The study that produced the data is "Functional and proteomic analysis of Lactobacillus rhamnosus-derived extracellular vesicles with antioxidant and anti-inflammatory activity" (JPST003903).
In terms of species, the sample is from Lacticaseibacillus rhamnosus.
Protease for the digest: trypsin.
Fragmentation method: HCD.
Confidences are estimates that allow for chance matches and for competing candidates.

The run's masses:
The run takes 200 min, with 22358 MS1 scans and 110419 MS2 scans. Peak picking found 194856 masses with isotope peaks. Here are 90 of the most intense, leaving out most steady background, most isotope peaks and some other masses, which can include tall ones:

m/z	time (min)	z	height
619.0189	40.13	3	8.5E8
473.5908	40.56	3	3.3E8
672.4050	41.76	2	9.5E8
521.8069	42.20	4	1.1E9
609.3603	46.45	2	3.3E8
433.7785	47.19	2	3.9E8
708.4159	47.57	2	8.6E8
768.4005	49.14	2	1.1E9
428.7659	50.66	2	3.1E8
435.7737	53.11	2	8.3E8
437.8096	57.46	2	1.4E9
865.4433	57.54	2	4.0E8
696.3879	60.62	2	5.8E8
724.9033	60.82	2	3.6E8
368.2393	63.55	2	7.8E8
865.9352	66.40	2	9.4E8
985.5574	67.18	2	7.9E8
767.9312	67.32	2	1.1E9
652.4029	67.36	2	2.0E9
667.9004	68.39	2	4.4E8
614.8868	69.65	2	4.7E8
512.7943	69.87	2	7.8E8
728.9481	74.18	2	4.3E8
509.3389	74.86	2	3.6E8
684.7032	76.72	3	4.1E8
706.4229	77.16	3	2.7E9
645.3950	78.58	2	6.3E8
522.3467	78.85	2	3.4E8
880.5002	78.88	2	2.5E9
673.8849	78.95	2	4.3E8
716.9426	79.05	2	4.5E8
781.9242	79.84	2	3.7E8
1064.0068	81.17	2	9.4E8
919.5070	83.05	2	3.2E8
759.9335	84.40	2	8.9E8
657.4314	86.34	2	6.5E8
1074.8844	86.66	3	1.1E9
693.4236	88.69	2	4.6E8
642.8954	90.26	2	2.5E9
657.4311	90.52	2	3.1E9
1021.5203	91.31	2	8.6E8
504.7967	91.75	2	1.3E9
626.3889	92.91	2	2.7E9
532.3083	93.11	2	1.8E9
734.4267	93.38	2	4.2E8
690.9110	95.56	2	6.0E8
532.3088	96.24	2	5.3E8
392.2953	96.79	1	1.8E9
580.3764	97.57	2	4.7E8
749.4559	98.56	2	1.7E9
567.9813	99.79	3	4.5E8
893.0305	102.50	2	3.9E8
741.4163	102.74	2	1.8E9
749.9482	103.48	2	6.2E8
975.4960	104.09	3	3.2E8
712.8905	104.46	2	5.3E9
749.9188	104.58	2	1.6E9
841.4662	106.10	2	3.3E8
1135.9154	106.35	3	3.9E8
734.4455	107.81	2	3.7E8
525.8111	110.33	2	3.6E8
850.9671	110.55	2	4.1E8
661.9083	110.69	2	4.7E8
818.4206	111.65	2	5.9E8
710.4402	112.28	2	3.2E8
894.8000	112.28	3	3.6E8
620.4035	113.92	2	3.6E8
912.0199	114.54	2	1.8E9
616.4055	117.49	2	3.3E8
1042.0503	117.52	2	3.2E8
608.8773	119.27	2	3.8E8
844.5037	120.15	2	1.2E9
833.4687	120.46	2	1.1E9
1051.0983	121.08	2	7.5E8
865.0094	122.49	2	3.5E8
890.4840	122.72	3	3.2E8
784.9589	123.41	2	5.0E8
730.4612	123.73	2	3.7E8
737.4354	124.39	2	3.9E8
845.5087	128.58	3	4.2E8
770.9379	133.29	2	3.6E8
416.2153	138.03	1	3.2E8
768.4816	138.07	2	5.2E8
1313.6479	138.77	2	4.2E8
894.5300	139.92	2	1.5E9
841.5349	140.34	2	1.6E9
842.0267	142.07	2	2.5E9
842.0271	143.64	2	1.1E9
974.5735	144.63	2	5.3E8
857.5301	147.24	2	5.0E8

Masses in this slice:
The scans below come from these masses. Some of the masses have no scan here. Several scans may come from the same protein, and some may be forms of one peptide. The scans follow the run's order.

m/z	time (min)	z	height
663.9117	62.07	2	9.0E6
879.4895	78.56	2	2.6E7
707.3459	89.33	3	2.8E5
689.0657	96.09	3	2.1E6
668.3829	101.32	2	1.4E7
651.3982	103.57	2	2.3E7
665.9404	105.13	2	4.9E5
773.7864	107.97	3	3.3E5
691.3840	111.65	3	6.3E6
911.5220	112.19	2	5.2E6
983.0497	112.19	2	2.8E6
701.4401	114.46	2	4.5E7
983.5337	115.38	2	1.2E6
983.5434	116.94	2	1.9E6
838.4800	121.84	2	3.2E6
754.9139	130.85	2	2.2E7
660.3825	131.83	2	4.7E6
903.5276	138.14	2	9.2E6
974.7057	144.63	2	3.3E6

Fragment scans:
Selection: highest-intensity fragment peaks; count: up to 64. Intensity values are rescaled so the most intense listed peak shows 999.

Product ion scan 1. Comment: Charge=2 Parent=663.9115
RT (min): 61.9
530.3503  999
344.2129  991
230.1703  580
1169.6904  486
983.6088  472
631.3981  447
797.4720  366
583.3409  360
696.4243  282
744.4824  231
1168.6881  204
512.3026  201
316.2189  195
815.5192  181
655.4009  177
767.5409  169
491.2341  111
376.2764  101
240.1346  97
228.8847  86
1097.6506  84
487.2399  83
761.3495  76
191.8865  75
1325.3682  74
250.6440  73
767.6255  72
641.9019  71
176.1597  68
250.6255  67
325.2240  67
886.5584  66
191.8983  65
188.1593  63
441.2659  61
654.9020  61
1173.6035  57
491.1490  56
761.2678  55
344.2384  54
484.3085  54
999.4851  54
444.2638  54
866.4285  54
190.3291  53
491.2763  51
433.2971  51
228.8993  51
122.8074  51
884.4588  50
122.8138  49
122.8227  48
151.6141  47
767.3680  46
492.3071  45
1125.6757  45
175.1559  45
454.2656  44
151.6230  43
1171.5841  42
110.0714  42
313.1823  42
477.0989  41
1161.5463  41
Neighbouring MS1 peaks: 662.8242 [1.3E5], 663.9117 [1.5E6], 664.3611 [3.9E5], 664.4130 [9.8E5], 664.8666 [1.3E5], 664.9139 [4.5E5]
Fragment matches:
mz,ion
376.2764,y1
433.2971,y2
530.3503,y3
631.3981,y4
744.4824,y5
815.5192,y6
886.5584,y7
983.6088,y8
492.3071,y8++
344.2129,b1
441.2659,b2
512.3026,b3
583.3409,b4
696.4243,b5
797.4720,b6
316.2189,a1
484.3085,a3
654.9020,parent-H2O++
655.4009,parent-NH3++
240.1346,internal PAA
454.2656,internal PAAIT
230.1703,tag ion
Sequences that fit:
1) (+229.16)-NPAAITPGK(+229.16) (prob. 0.99)

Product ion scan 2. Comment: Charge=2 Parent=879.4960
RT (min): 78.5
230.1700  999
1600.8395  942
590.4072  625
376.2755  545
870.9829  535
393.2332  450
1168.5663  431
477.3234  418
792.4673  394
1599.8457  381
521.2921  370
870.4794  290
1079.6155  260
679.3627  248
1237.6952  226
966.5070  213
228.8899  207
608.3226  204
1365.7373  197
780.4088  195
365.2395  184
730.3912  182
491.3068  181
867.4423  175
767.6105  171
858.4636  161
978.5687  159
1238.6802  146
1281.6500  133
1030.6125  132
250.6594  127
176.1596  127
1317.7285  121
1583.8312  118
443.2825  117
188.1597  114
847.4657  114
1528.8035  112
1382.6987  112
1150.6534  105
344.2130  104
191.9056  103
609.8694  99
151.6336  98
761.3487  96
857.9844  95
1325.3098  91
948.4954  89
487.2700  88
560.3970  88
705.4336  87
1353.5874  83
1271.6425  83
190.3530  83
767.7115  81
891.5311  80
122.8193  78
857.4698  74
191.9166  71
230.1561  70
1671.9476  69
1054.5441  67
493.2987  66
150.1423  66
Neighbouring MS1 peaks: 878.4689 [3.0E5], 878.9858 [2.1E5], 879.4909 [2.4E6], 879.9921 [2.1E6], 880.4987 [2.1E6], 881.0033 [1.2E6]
Fragment matches:
mz,ion
376.2755,y1
477.3234,y2
590.4072,y3
705.4336,y4
792.4673,y5
891.5311,y6
978.5687,y7
1079.6155,y8
1150.6534,y9
1237.6952,y10
1365.7373,y11
393.2332,b1
521.2921,b2
608.3226,b3
679.3627,b4
780.4088,b5
867.4423,b6
966.5070,b7
1168.5663,b9
1281.6500,b10
1382.6987,b11
948.4954,b7-H2O
365.2395,a1
493.2987,a2
870.4794,parent-H2O++
870.9829,parent-NH3++
230.1700,tag ion
Sequences that fit:
1) (+229.16)-YQSATSVSDITK(+229.16) (prob. 0.90)

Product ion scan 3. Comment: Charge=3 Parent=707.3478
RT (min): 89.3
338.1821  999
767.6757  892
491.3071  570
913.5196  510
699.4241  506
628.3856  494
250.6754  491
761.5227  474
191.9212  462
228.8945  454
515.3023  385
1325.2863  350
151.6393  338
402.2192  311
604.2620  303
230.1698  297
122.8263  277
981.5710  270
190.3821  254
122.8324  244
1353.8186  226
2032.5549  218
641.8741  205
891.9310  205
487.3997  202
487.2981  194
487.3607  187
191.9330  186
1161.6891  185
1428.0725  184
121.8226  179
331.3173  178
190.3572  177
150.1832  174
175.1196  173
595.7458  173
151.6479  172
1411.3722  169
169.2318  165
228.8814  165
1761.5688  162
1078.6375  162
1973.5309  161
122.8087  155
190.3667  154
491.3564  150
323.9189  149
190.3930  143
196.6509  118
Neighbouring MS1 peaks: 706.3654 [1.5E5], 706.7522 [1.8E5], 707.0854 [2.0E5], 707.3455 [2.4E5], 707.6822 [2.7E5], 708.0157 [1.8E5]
Fragment matches:
mz,ion
175.1196,y1
338.1821,y2
604.2620,y9++
402.2192,b2
515.3023,b3
628.3856,b4
699.4241,b5
913.5196,b7
891.9310,b14++
595.7458,y9-NH3++
230.1698,tag ion
Sequences that fit:
1) (+229.16)-GDLIAVDPDNQHYDYR (prob. 0.90)

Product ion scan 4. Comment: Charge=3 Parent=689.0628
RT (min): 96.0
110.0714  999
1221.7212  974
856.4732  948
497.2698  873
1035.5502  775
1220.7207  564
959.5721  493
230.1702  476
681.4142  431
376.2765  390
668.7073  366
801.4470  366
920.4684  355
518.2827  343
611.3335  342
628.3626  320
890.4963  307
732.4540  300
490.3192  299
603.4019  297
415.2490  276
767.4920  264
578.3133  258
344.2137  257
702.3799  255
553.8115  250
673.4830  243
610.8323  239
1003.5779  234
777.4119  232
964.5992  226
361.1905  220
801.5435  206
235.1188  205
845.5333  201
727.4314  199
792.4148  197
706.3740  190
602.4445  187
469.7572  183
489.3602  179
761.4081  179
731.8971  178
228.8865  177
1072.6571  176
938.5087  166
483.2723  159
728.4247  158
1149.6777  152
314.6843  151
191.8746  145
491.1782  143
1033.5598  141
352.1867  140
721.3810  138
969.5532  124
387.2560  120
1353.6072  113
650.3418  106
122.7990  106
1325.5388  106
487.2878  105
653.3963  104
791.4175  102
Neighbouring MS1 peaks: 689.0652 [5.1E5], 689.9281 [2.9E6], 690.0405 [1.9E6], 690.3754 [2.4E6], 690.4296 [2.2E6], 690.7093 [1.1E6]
Fragment matches:
mz,ion
376.2765,y1
490.3192,y2
603.4019,y3
845.5333,y5
959.5721,y6
1072.6571,y7
344.2137,b2
628.3626,b5
727.4314,b6
856.4732,b7
497.2698,b8++
553.8115,b9++
610.8323,b10++
731.8971,b12++
611.3335,b5-NH3
110.0714,imm(H)
230.1702,tag ion
Sequences that fit:
1) (+229.16)-GGNVAVEHINLEINK(+229.16) (prob. 0.99)
Likely also present: (+229.16)-NAYQALLK(+229.16) (2+), giving b2 415.2490, y2 489.3602, b3 578.3133, y3 602.4445, y4 673.4830, b4 706.3740, b5 777.4119, y5 801.5435, b6 890.4963, y6 964.5992, b7 1003.5779

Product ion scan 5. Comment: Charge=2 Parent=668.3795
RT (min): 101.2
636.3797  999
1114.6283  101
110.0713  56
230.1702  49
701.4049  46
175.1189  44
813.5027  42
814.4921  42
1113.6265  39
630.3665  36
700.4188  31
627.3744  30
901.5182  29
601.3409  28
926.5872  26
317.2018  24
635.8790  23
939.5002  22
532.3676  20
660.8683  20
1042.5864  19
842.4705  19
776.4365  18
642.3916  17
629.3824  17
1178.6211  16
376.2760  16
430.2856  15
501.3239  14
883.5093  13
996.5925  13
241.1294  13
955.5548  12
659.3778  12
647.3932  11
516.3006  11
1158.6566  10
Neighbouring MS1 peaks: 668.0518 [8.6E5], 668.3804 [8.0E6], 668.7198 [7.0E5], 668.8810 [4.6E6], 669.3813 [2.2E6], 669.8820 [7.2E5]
Fragment matches:
mz,ion
175.1189,y1
317.2018,b1
430.2856,b2
501.3239,b3
630.3665,b4
701.4049,b5
814.4921,b6
901.5182,b7
642.3916,y6-CH4SO
842.4705,y8-CH4SO
955.5548,y9-CH4SO
883.5093,b7-H2O
996.5925,b8-H2O
636.3797,parent-CH4SO++
659.3778,parent-H2O++
230.1702,tag ion
Sequences that fit:
1) (+229.16)-SLAEAISLM(+15.99)R (prob. 0.90)
Likely also present: (+229.16)-TANIALLHYEDGVK(+229.16) (3+), giving y1 376.2760, b3 516.3006, y3 532.3676, b4 629.3824, y4 647.3932, b5 700.4188, y5 776.4365, b6 813.5027, b7 926.5872, y6 939.5002

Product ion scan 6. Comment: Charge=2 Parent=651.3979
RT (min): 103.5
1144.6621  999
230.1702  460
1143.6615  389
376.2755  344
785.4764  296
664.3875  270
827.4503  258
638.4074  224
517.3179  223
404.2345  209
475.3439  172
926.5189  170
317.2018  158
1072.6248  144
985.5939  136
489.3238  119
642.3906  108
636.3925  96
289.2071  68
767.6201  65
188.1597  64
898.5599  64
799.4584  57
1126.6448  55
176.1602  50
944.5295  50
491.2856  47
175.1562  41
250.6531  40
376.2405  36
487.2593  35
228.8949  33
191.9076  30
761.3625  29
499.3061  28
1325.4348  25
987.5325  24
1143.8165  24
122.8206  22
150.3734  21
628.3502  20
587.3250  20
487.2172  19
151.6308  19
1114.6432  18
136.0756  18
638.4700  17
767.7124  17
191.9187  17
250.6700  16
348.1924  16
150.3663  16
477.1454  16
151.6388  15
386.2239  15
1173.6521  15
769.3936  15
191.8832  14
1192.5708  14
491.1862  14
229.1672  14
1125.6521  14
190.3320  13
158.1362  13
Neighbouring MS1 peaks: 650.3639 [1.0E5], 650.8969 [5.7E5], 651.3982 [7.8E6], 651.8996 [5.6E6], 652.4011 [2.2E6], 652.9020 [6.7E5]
Fragment matches:
mz,ion
376.2755,y1
475.3439,y2
638.4074,y3
785.4764,y4
898.5599,y5
985.5939,y6
317.2018,b1
404.2345,b2
517.3179,b3
664.3875,b4
827.4503,b5
926.5189,b6
386.2239,b2-H2O
499.3061,b3-H2O
289.2071,a1
376.2405,a2
489.3238,a3
636.3925,a4
799.4584,a5
642.3906,parent-H2O++
348.1924,internal SIF
136.0756,imm(Y)
230.1702,tag ion
Sequences that fit:
1) (+229.16)-SSIFYVK(+229.16) (prob. 0.99)

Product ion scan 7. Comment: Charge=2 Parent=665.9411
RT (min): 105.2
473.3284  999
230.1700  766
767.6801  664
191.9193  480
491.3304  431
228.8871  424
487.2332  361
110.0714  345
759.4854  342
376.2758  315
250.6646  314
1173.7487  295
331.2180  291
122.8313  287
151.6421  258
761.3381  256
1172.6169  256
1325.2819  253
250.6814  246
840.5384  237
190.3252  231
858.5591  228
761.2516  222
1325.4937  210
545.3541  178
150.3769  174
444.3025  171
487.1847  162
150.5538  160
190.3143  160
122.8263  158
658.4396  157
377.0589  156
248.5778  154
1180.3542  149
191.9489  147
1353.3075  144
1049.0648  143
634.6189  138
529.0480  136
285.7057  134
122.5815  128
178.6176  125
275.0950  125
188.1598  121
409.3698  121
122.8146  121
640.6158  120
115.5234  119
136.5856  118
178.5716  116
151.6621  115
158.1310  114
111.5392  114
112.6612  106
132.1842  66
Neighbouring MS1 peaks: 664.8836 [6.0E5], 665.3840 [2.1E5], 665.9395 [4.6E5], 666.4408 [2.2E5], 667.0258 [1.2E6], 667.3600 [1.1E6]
Fragment matches:
mz,ion
376.2758,y1
473.3284,y2
331.2180,b1
444.3025,b2
545.3541,b3
658.4396,b4
759.4854,b5
858.5591,b6
840.5384,b6-H2O
230.1700,tag ion
Sequences that fit:
1) (+229.16)-TITLTVPK(+229.16) (prob. 0.99)

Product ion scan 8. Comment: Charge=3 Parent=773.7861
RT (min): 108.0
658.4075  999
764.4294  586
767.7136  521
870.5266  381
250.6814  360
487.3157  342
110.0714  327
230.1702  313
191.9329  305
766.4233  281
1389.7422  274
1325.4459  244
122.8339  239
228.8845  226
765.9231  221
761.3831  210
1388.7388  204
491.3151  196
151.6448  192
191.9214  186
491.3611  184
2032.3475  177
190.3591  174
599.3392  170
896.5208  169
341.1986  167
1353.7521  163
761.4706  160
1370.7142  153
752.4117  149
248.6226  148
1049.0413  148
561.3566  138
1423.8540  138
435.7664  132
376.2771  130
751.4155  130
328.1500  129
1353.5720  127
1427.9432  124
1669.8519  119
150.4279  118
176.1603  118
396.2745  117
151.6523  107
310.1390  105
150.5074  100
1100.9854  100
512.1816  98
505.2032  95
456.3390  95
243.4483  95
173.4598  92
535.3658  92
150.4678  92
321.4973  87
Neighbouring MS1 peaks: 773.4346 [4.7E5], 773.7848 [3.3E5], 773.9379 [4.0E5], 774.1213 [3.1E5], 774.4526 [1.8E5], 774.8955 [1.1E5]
Fragment matches:
mz,ion
376.2771,y1
561.3566,y3
658.4075,y4
896.5208,y6
456.3390,b2
870.5266,b6
310.1390,internal PTE-H2O
328.1500,internal PTE
110.0714,imm(H)
230.1702,tag ion
Sequences that fit:
1) (+229.16)-IIQNATPTELLTHPANK(+229.16) (prob. 0.90)

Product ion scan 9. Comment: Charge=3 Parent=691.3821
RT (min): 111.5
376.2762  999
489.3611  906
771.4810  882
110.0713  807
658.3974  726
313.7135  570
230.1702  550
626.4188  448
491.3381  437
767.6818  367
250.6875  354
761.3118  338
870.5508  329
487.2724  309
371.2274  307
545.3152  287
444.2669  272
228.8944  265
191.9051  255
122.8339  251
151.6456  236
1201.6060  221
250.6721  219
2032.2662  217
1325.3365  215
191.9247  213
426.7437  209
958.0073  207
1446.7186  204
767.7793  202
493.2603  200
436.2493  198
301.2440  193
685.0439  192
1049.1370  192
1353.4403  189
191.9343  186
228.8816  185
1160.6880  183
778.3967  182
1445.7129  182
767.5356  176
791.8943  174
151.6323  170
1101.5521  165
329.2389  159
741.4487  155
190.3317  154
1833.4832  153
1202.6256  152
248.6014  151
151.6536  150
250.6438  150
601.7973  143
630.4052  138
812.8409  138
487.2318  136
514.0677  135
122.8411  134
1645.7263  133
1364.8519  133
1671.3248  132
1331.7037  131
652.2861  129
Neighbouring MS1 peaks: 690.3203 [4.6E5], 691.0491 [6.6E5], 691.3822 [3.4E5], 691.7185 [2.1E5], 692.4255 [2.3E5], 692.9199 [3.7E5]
Fragment matches:
mz,ion
376.2762,y1
489.3611,y2
626.4188,y3
313.7135,y3++
741.4487,y4
371.2274,y4++
493.2603,y6++
329.2389,b1
444.2669,b2
545.3152,b3
658.3974,b4
771.4810,b5
870.5508,b6
1445.7129,b11
791.8943,b12++
426.7437,y5-H2O++
301.2440,a1
630.4052,a4
685.0439,parent-H2O+++
110.0713,imm(H)
230.1702,tag ion
1446.7186,b11 isotope
Sequences that fit:
1) (+229.16)-VDTLLVTDDEDHLK(+229.16) selected as M+1 (prob. 0.99)

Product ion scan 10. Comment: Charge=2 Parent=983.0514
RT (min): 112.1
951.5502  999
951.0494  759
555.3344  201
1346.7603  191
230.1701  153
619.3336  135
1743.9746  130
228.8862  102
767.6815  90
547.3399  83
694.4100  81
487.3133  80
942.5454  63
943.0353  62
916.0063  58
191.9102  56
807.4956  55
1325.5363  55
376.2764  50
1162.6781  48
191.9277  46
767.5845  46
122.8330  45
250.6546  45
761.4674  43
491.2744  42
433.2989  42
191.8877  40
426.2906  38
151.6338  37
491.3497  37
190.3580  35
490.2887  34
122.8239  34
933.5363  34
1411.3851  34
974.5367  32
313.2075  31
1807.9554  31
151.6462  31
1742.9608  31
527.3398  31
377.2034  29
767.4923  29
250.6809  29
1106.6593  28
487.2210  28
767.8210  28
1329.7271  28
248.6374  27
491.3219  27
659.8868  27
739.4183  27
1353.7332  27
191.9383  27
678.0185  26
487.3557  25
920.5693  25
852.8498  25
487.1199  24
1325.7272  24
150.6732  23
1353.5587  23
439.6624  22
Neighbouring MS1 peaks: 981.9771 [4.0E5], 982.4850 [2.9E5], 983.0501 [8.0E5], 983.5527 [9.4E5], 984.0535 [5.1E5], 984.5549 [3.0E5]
Fragment matches:
mz,ion
376.2764,y1
433.2989,y2
547.3399,y3
694.4100,y4
807.4956,y5
920.5693,y6
1162.6781,y9
1346.7603,y11
377.2034,b1
490.2887,b2
619.3336,b3
1329.7271,y11-NH3
426.2906,b2-CH4SO
555.3344,b3-CH4SO
739.4183,b5-CH4SO
951.0494,parent-CH4SO++
974.5367,parent-NH3++
230.1701,tag ion
951.5502,parent-CH4SO++ isotope
Sequences that fit:
1) (+229.16)-M(+15.99)LEPSGGQILFNGK(+229.16) (prob. 0.99)

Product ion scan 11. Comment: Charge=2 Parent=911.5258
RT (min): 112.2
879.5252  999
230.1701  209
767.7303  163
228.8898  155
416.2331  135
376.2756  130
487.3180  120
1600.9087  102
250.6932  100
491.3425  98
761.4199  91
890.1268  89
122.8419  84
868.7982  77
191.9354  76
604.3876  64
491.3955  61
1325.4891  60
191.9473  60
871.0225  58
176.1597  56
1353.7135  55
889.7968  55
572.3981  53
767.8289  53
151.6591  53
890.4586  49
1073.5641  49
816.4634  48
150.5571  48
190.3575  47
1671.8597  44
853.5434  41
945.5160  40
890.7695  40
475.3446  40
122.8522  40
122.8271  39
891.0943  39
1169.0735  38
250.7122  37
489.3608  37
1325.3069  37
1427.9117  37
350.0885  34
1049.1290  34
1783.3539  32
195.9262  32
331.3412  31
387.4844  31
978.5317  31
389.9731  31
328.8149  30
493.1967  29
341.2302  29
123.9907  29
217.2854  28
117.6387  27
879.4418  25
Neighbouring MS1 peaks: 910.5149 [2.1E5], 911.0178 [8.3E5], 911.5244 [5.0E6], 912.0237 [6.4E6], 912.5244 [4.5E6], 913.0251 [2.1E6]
Fragment matches:
mz,ion
376.2756,y1
489.3608,y2
761.4199,y11++
416.2331,b2
816.4634,b6
945.5160,b7
1073.5641,b8
572.3981,y3-CH4SO
879.5252,parent-CH4SO++
230.1701,tag ion
Sequences that fit:
1) (+229.16)-ADVTTVEQIM(+15.99)LK(+229.16) (prob. 0.90)

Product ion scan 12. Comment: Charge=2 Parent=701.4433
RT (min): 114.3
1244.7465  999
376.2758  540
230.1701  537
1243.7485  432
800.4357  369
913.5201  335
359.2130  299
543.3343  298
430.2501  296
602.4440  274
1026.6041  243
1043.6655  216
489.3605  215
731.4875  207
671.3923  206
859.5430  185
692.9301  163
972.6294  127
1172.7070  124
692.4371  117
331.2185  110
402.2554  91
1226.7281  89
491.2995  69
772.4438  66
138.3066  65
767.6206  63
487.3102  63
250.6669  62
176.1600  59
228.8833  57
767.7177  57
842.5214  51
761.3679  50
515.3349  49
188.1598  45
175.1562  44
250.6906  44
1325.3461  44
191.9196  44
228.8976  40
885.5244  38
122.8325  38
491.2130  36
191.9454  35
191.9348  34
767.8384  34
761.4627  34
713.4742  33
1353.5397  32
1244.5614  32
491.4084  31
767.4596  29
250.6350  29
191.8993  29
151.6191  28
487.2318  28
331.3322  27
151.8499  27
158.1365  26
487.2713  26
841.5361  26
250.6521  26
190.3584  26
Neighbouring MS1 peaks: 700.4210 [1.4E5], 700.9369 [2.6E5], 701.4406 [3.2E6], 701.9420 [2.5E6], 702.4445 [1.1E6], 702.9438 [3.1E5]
Fragment matches:
mz,ion
376.2758,y1
489.3605,y2
602.4440,y3
731.4875,y4
859.5430,y5
972.6294,y6
1043.6655,y7
359.2130,b1
430.2501,b2
543.3343,b3
671.3923,b4
800.4357,b5
913.5201,b6
1026.6041,b7
713.4742,y4-H2O
841.5361,y5-H2O
842.5214,y5-NH3
331.2185,a1
402.2554,a2
515.3349,a3
772.4438,a5
885.5244,a6
692.4371,parent-H2O++
692.9301,parent-NH3++
230.1701,tag ion
Sequences that fit:
1) (+229.16)-EALQELIK(+229.16) (prob. 0.99)

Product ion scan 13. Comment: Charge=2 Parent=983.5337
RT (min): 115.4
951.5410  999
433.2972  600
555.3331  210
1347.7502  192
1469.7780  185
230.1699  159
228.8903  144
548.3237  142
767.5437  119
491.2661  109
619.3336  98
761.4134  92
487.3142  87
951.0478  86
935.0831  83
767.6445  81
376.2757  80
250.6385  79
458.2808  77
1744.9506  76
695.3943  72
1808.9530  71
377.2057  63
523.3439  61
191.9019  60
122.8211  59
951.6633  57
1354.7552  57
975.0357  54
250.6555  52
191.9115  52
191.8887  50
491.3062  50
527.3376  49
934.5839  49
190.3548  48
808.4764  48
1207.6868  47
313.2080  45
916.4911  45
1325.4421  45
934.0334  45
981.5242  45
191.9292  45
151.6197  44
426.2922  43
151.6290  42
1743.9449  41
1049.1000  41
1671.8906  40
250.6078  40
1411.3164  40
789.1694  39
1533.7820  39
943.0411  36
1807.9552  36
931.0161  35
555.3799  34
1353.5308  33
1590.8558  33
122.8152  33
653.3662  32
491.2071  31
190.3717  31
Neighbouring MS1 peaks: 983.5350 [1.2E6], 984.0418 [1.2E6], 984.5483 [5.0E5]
Relative to scan 10, this peptide measures about 0.96 Da heavier. Recurring here: that scan's b1, b3, y1 and y2. Shifted by that mass: scan 10's y5 to 808.4764, y11 to 1347.7502.
Fragment matches:
mz,ion
376.2757,y1
433.2972,y2
548.3237,y3
695.3943,y4
808.4764,y5
1347.7502,y11
377.2057,b1
619.3336,b3
1533.7820,b12
426.2922,b2-CH4SO
555.3331,b3-CH4SO
981.5242,b8-CH4SO
1207.6868,b10-CH4SO
1354.7552,b11-CH4SO
1469.7780,b12-CH4SO
951.5410,parent-CH4SO++
230.1699,tag ion
Sequences that fit:
1) (+229.16)-M(+15.99)LEPSGGQILFN(+0.98)GK(+229.16) (prob. 0.90)

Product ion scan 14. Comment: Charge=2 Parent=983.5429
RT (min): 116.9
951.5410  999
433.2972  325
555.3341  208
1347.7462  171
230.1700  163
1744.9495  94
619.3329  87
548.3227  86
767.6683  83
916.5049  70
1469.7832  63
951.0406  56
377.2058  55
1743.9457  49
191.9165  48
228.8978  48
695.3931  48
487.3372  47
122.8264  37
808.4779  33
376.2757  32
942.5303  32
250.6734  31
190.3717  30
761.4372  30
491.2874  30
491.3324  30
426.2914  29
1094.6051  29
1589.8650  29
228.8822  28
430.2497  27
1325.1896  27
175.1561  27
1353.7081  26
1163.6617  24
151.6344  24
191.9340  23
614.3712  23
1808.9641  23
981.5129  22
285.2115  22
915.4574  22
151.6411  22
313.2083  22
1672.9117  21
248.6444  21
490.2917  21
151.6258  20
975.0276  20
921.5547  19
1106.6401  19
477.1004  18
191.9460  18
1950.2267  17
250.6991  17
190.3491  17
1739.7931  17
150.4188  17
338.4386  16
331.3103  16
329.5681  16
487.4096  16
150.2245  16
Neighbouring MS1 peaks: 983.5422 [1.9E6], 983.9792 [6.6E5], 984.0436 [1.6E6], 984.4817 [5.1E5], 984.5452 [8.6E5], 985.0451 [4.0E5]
Same precursor as scan 13, but 2 min later. Shared peaks include that scan's b1, b3, y1, y2, y3, y4, y5 and y11.
Fragment matches:
mz,ion
376.2757,y1
433.2972,y2
548.3227,y3
695.3931,y4
808.4779,y5
921.5547,y6
1106.6401,y8
1163.6617,y9
1347.7462,y11
1589.8650,y13
377.2058,b1
490.2917,b2
619.3329,b3
426.2914,b2-CH4SO
555.3341,b3-CH4SO
1094.6051,b9-CH4SO
1469.7832,b12-CH4SO
951.5410,parent-CH4SO++
975.0276,parent-NH3++
230.1700,tag ion
Sequences that fit:
1) (+229.16)-M(+15.99)LEPSGGQILFN(+0.98)GK(+229.16) (prob. 0.99)

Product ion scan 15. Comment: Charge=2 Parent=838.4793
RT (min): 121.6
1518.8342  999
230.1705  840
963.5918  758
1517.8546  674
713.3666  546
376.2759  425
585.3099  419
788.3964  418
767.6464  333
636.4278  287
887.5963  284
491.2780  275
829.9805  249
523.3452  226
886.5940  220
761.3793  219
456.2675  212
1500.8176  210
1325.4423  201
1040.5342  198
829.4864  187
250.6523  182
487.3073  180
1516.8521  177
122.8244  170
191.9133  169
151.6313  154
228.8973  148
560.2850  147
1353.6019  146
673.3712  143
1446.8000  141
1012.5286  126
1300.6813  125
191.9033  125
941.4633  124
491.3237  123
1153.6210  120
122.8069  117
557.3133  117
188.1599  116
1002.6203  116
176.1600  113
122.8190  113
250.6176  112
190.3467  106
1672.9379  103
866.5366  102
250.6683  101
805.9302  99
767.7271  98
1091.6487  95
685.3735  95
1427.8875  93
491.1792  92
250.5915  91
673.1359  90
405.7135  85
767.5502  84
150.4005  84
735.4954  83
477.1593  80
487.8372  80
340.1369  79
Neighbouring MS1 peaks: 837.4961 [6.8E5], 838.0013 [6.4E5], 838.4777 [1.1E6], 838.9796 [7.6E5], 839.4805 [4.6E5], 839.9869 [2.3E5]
Fragment matches:
mz,ion
376.2759,y1
523.3452,y2
636.4278,y3
735.4954,y4
866.5366,y5
963.5918,y6
1091.6487,y7
456.2675,b2
585.3099,b3
713.3666,b4
941.4633,b6
1040.5342,b7
1153.6210,b8
1300.6813,b9
557.3133,a3
685.3735,a4
1012.5286,a7
230.1705,tag ion
Sequences that fit:
1) (+229.16)-PEEQPMVLFK(+229.16) (prob. 0.99)

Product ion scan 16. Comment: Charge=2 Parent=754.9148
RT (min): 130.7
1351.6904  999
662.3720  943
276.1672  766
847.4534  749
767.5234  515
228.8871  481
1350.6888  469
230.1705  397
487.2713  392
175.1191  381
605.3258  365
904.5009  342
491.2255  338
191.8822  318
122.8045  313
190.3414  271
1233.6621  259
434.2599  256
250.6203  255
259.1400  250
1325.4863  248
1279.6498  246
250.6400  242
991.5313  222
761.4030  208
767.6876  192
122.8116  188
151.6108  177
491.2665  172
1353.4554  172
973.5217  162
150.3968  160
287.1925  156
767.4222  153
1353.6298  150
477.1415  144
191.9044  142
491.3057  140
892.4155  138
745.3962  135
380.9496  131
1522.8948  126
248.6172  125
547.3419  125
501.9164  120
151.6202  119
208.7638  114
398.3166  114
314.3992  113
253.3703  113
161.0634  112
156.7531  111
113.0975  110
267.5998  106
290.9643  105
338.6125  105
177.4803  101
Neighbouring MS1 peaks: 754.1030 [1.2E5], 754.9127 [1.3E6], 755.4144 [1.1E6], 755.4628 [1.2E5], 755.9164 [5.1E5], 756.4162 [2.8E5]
Fragment matches:
mz,ion
175.1191,y1
276.1672,y2
605.3258,y5
847.4534,y7
287.1925,b1
434.2599,b2
547.3419,b3
662.3720,b4
904.5009,b6
991.5313,b7
1233.6621,b9
259.1400,y2-NH3
973.5217,b7-H2O
230.1705,tag ion
Sequences that fit:
1) (+229.16)-GFIDLESLETR (prob. 0.99)

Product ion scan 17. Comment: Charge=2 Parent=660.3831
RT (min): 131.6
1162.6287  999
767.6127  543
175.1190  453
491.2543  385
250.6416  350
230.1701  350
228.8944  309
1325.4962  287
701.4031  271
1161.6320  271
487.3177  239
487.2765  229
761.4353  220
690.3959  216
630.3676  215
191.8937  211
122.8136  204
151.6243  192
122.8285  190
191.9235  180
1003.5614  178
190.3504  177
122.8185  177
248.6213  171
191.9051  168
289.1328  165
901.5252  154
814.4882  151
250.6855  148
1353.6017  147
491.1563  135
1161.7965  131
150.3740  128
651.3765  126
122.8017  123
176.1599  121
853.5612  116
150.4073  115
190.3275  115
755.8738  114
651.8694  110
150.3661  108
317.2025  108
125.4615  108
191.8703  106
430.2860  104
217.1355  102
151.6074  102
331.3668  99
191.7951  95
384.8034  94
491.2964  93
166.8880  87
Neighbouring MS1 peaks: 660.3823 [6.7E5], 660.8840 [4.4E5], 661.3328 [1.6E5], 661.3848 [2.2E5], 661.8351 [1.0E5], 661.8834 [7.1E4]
Compared with scan 5, the neutral mass is about 15.99 Da lighter. Recurring here: scan 5's b1, b2, b4, b5, b6, b7 and y1.
Fragment matches:
mz,ion
175.1190,y1
690.3959,y6
1003.5614,y9
317.2025,b1
430.2860,b2
630.3676,b4
701.4031,b5
814.4882,b6
901.5252,b7
289.1328,y2-NH3
651.3765,parent-H2O++
651.8694,parent-NH3++
230.1701,tag ion
Sequences that fit:
1) (+229.16)-SLAEAISLMR (prob. 0.99)

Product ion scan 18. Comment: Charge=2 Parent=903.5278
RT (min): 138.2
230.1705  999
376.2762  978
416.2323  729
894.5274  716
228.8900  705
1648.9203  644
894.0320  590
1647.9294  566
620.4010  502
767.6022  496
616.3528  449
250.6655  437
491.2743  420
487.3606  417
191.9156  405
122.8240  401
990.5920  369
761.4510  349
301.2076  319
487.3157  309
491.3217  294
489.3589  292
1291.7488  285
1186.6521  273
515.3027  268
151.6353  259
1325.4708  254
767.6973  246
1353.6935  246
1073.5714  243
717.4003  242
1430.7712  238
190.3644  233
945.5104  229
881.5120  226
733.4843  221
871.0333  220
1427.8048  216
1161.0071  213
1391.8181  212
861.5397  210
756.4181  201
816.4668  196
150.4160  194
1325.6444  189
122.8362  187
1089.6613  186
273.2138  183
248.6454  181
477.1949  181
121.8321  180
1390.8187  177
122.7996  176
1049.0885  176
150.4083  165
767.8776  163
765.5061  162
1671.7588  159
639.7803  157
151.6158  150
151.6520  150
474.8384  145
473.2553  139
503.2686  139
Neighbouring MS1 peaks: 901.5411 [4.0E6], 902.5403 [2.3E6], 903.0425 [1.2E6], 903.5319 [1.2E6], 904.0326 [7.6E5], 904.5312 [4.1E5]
Against scan 11, the neutral mass is about 16.00 Da lighter. The peaks in common include that scan's b2, b6, b7, b8, y1 and y2.
Fragment matches:
mz,ion
376.2762,y1
489.3589,y2
620.4010,y3
733.4843,y4
861.5397,y5
990.5920,y6
1089.6613,y7
1291.7488,y9
1390.8187,y10
301.2076,b1
416.2323,b2
515.3027,b3
616.3528,b4
717.4003,b5
816.4668,b6
945.5104,b7
1073.5714,b8
1186.6521,b9
1430.7712,b11
273.2138,a1
894.5274,parent-H2O++
230.1705,tag ion
1391.8181,y10 isotope
Sequences that fit:
1) (+229.16)-ADVTTVEQIMLK(+229.16) (prob. 0.99)

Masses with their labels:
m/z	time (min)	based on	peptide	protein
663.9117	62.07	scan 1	(+229.16)-NPAAITPGK(+229.16)	Quaternary amine transport ATP-binding protein (A0AAP8J1B4)
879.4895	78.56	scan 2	(+229.16)-YQSATSVSDITK(+229.16)	Quaternary amine transport ATP-binding protein (A0AAP8J1B4)
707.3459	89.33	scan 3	(+229.16)-GDLIAVDPDNQHYDYR	Cellulose synthase (A0AB74IHE0)
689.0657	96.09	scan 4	(+229.16)-GGNVAVEHINLEINK(+229.16)	Quaternary amine transport ATP-binding protein (A0AAP8J1B4)
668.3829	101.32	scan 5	(+229.16)-SLAEAISLM(+15.99)R	Quaternary amine transport ATP-binding protein (A0AAP8J1B4)
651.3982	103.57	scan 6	(+229.16)-SSIFYVK(+229.16)	Quaternary amine transport ATP-binding protein (A0AAP8J1B4)
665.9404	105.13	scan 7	(+229.16)-TITLTVPK(+229.16)	Cellulose synthase (A0AB74IHE0)
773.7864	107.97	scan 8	(+229.16)-IIQNATPTELLTHPANK(+229.16)	Quaternary amine transport ATP-binding protein (A0AAP8J1B4)
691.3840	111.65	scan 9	(+229.16)-VDTLLVTDDEDHLK(+229.16) selected as M+1	Quaternary amine transport ATP-binding protein (A0AAP8J1B4)
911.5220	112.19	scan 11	(+229.16)-ADVTTVEQIM(+15.99)LK(+229.16)	Quaternary amine transport ATP-binding protein (A0AAP8J1B4)
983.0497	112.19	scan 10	(+229.16)-M(+15.99)LEPSGGQILFNGK(+229.16)	Quaternary amine transport ATP-binding protein (A0AAP8J1B4)
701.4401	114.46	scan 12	(+229.16)-EALQELIK(+229.16)	Quaternary amine transport ATP-binding protein (A0AAP8J1B4)
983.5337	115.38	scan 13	(+229.16)-M(+15.99)LEPSGGQILFN(+0.98)GK(+229.16)	Quaternary amine transport ATP-binding protein (A0AAP8J1B4)
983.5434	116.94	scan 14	(+229.16)-M(+15.99)LEPSGGQILFN(+0.98)GK(+229.16)	Quaternary amine transport ATP-binding protein (A0AAP8J1B4)
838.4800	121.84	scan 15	(+229.16)-PEEQPMVLFK(+229.16)	Quaternary amine transport ATP-binding protein (A0AAP8J1B4)
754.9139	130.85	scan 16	(+229.16)-GFIDLESLETR	Quaternary amine transport ATP-binding protein (A0AAP8J1B4)
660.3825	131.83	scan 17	(+229.16)-SLAEAISLMR	Quaternary amine transport ATP-binding protein (A0AAP8J1B4)
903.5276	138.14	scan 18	(+229.16)-ADVTTVEQIMLK(+229.16)	Quaternary amine transport ATP-binding protein (A0AAP8J1B4)
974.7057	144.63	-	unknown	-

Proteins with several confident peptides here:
- Scans 1, 2, 4, 5, 6, 8, 9, 10, 11, 12, 13, 14, 15, 16, 17 and 18: 12 peptides of Quaternary amine transport ATP-binding protein (CYJ91_06045, A0AAP8J1B4). These scans cover residues 2-11, 19-33, 57-70, 178-185, 220-236, 252-282 and 286-329 of its 415 residues.
- Scans 3 and 7: 2 peptides of Cellulose synthase (E6L36_04120, A0AB74IHE0). These scans cover residues 390-397 and 607-622 of its 686 residues.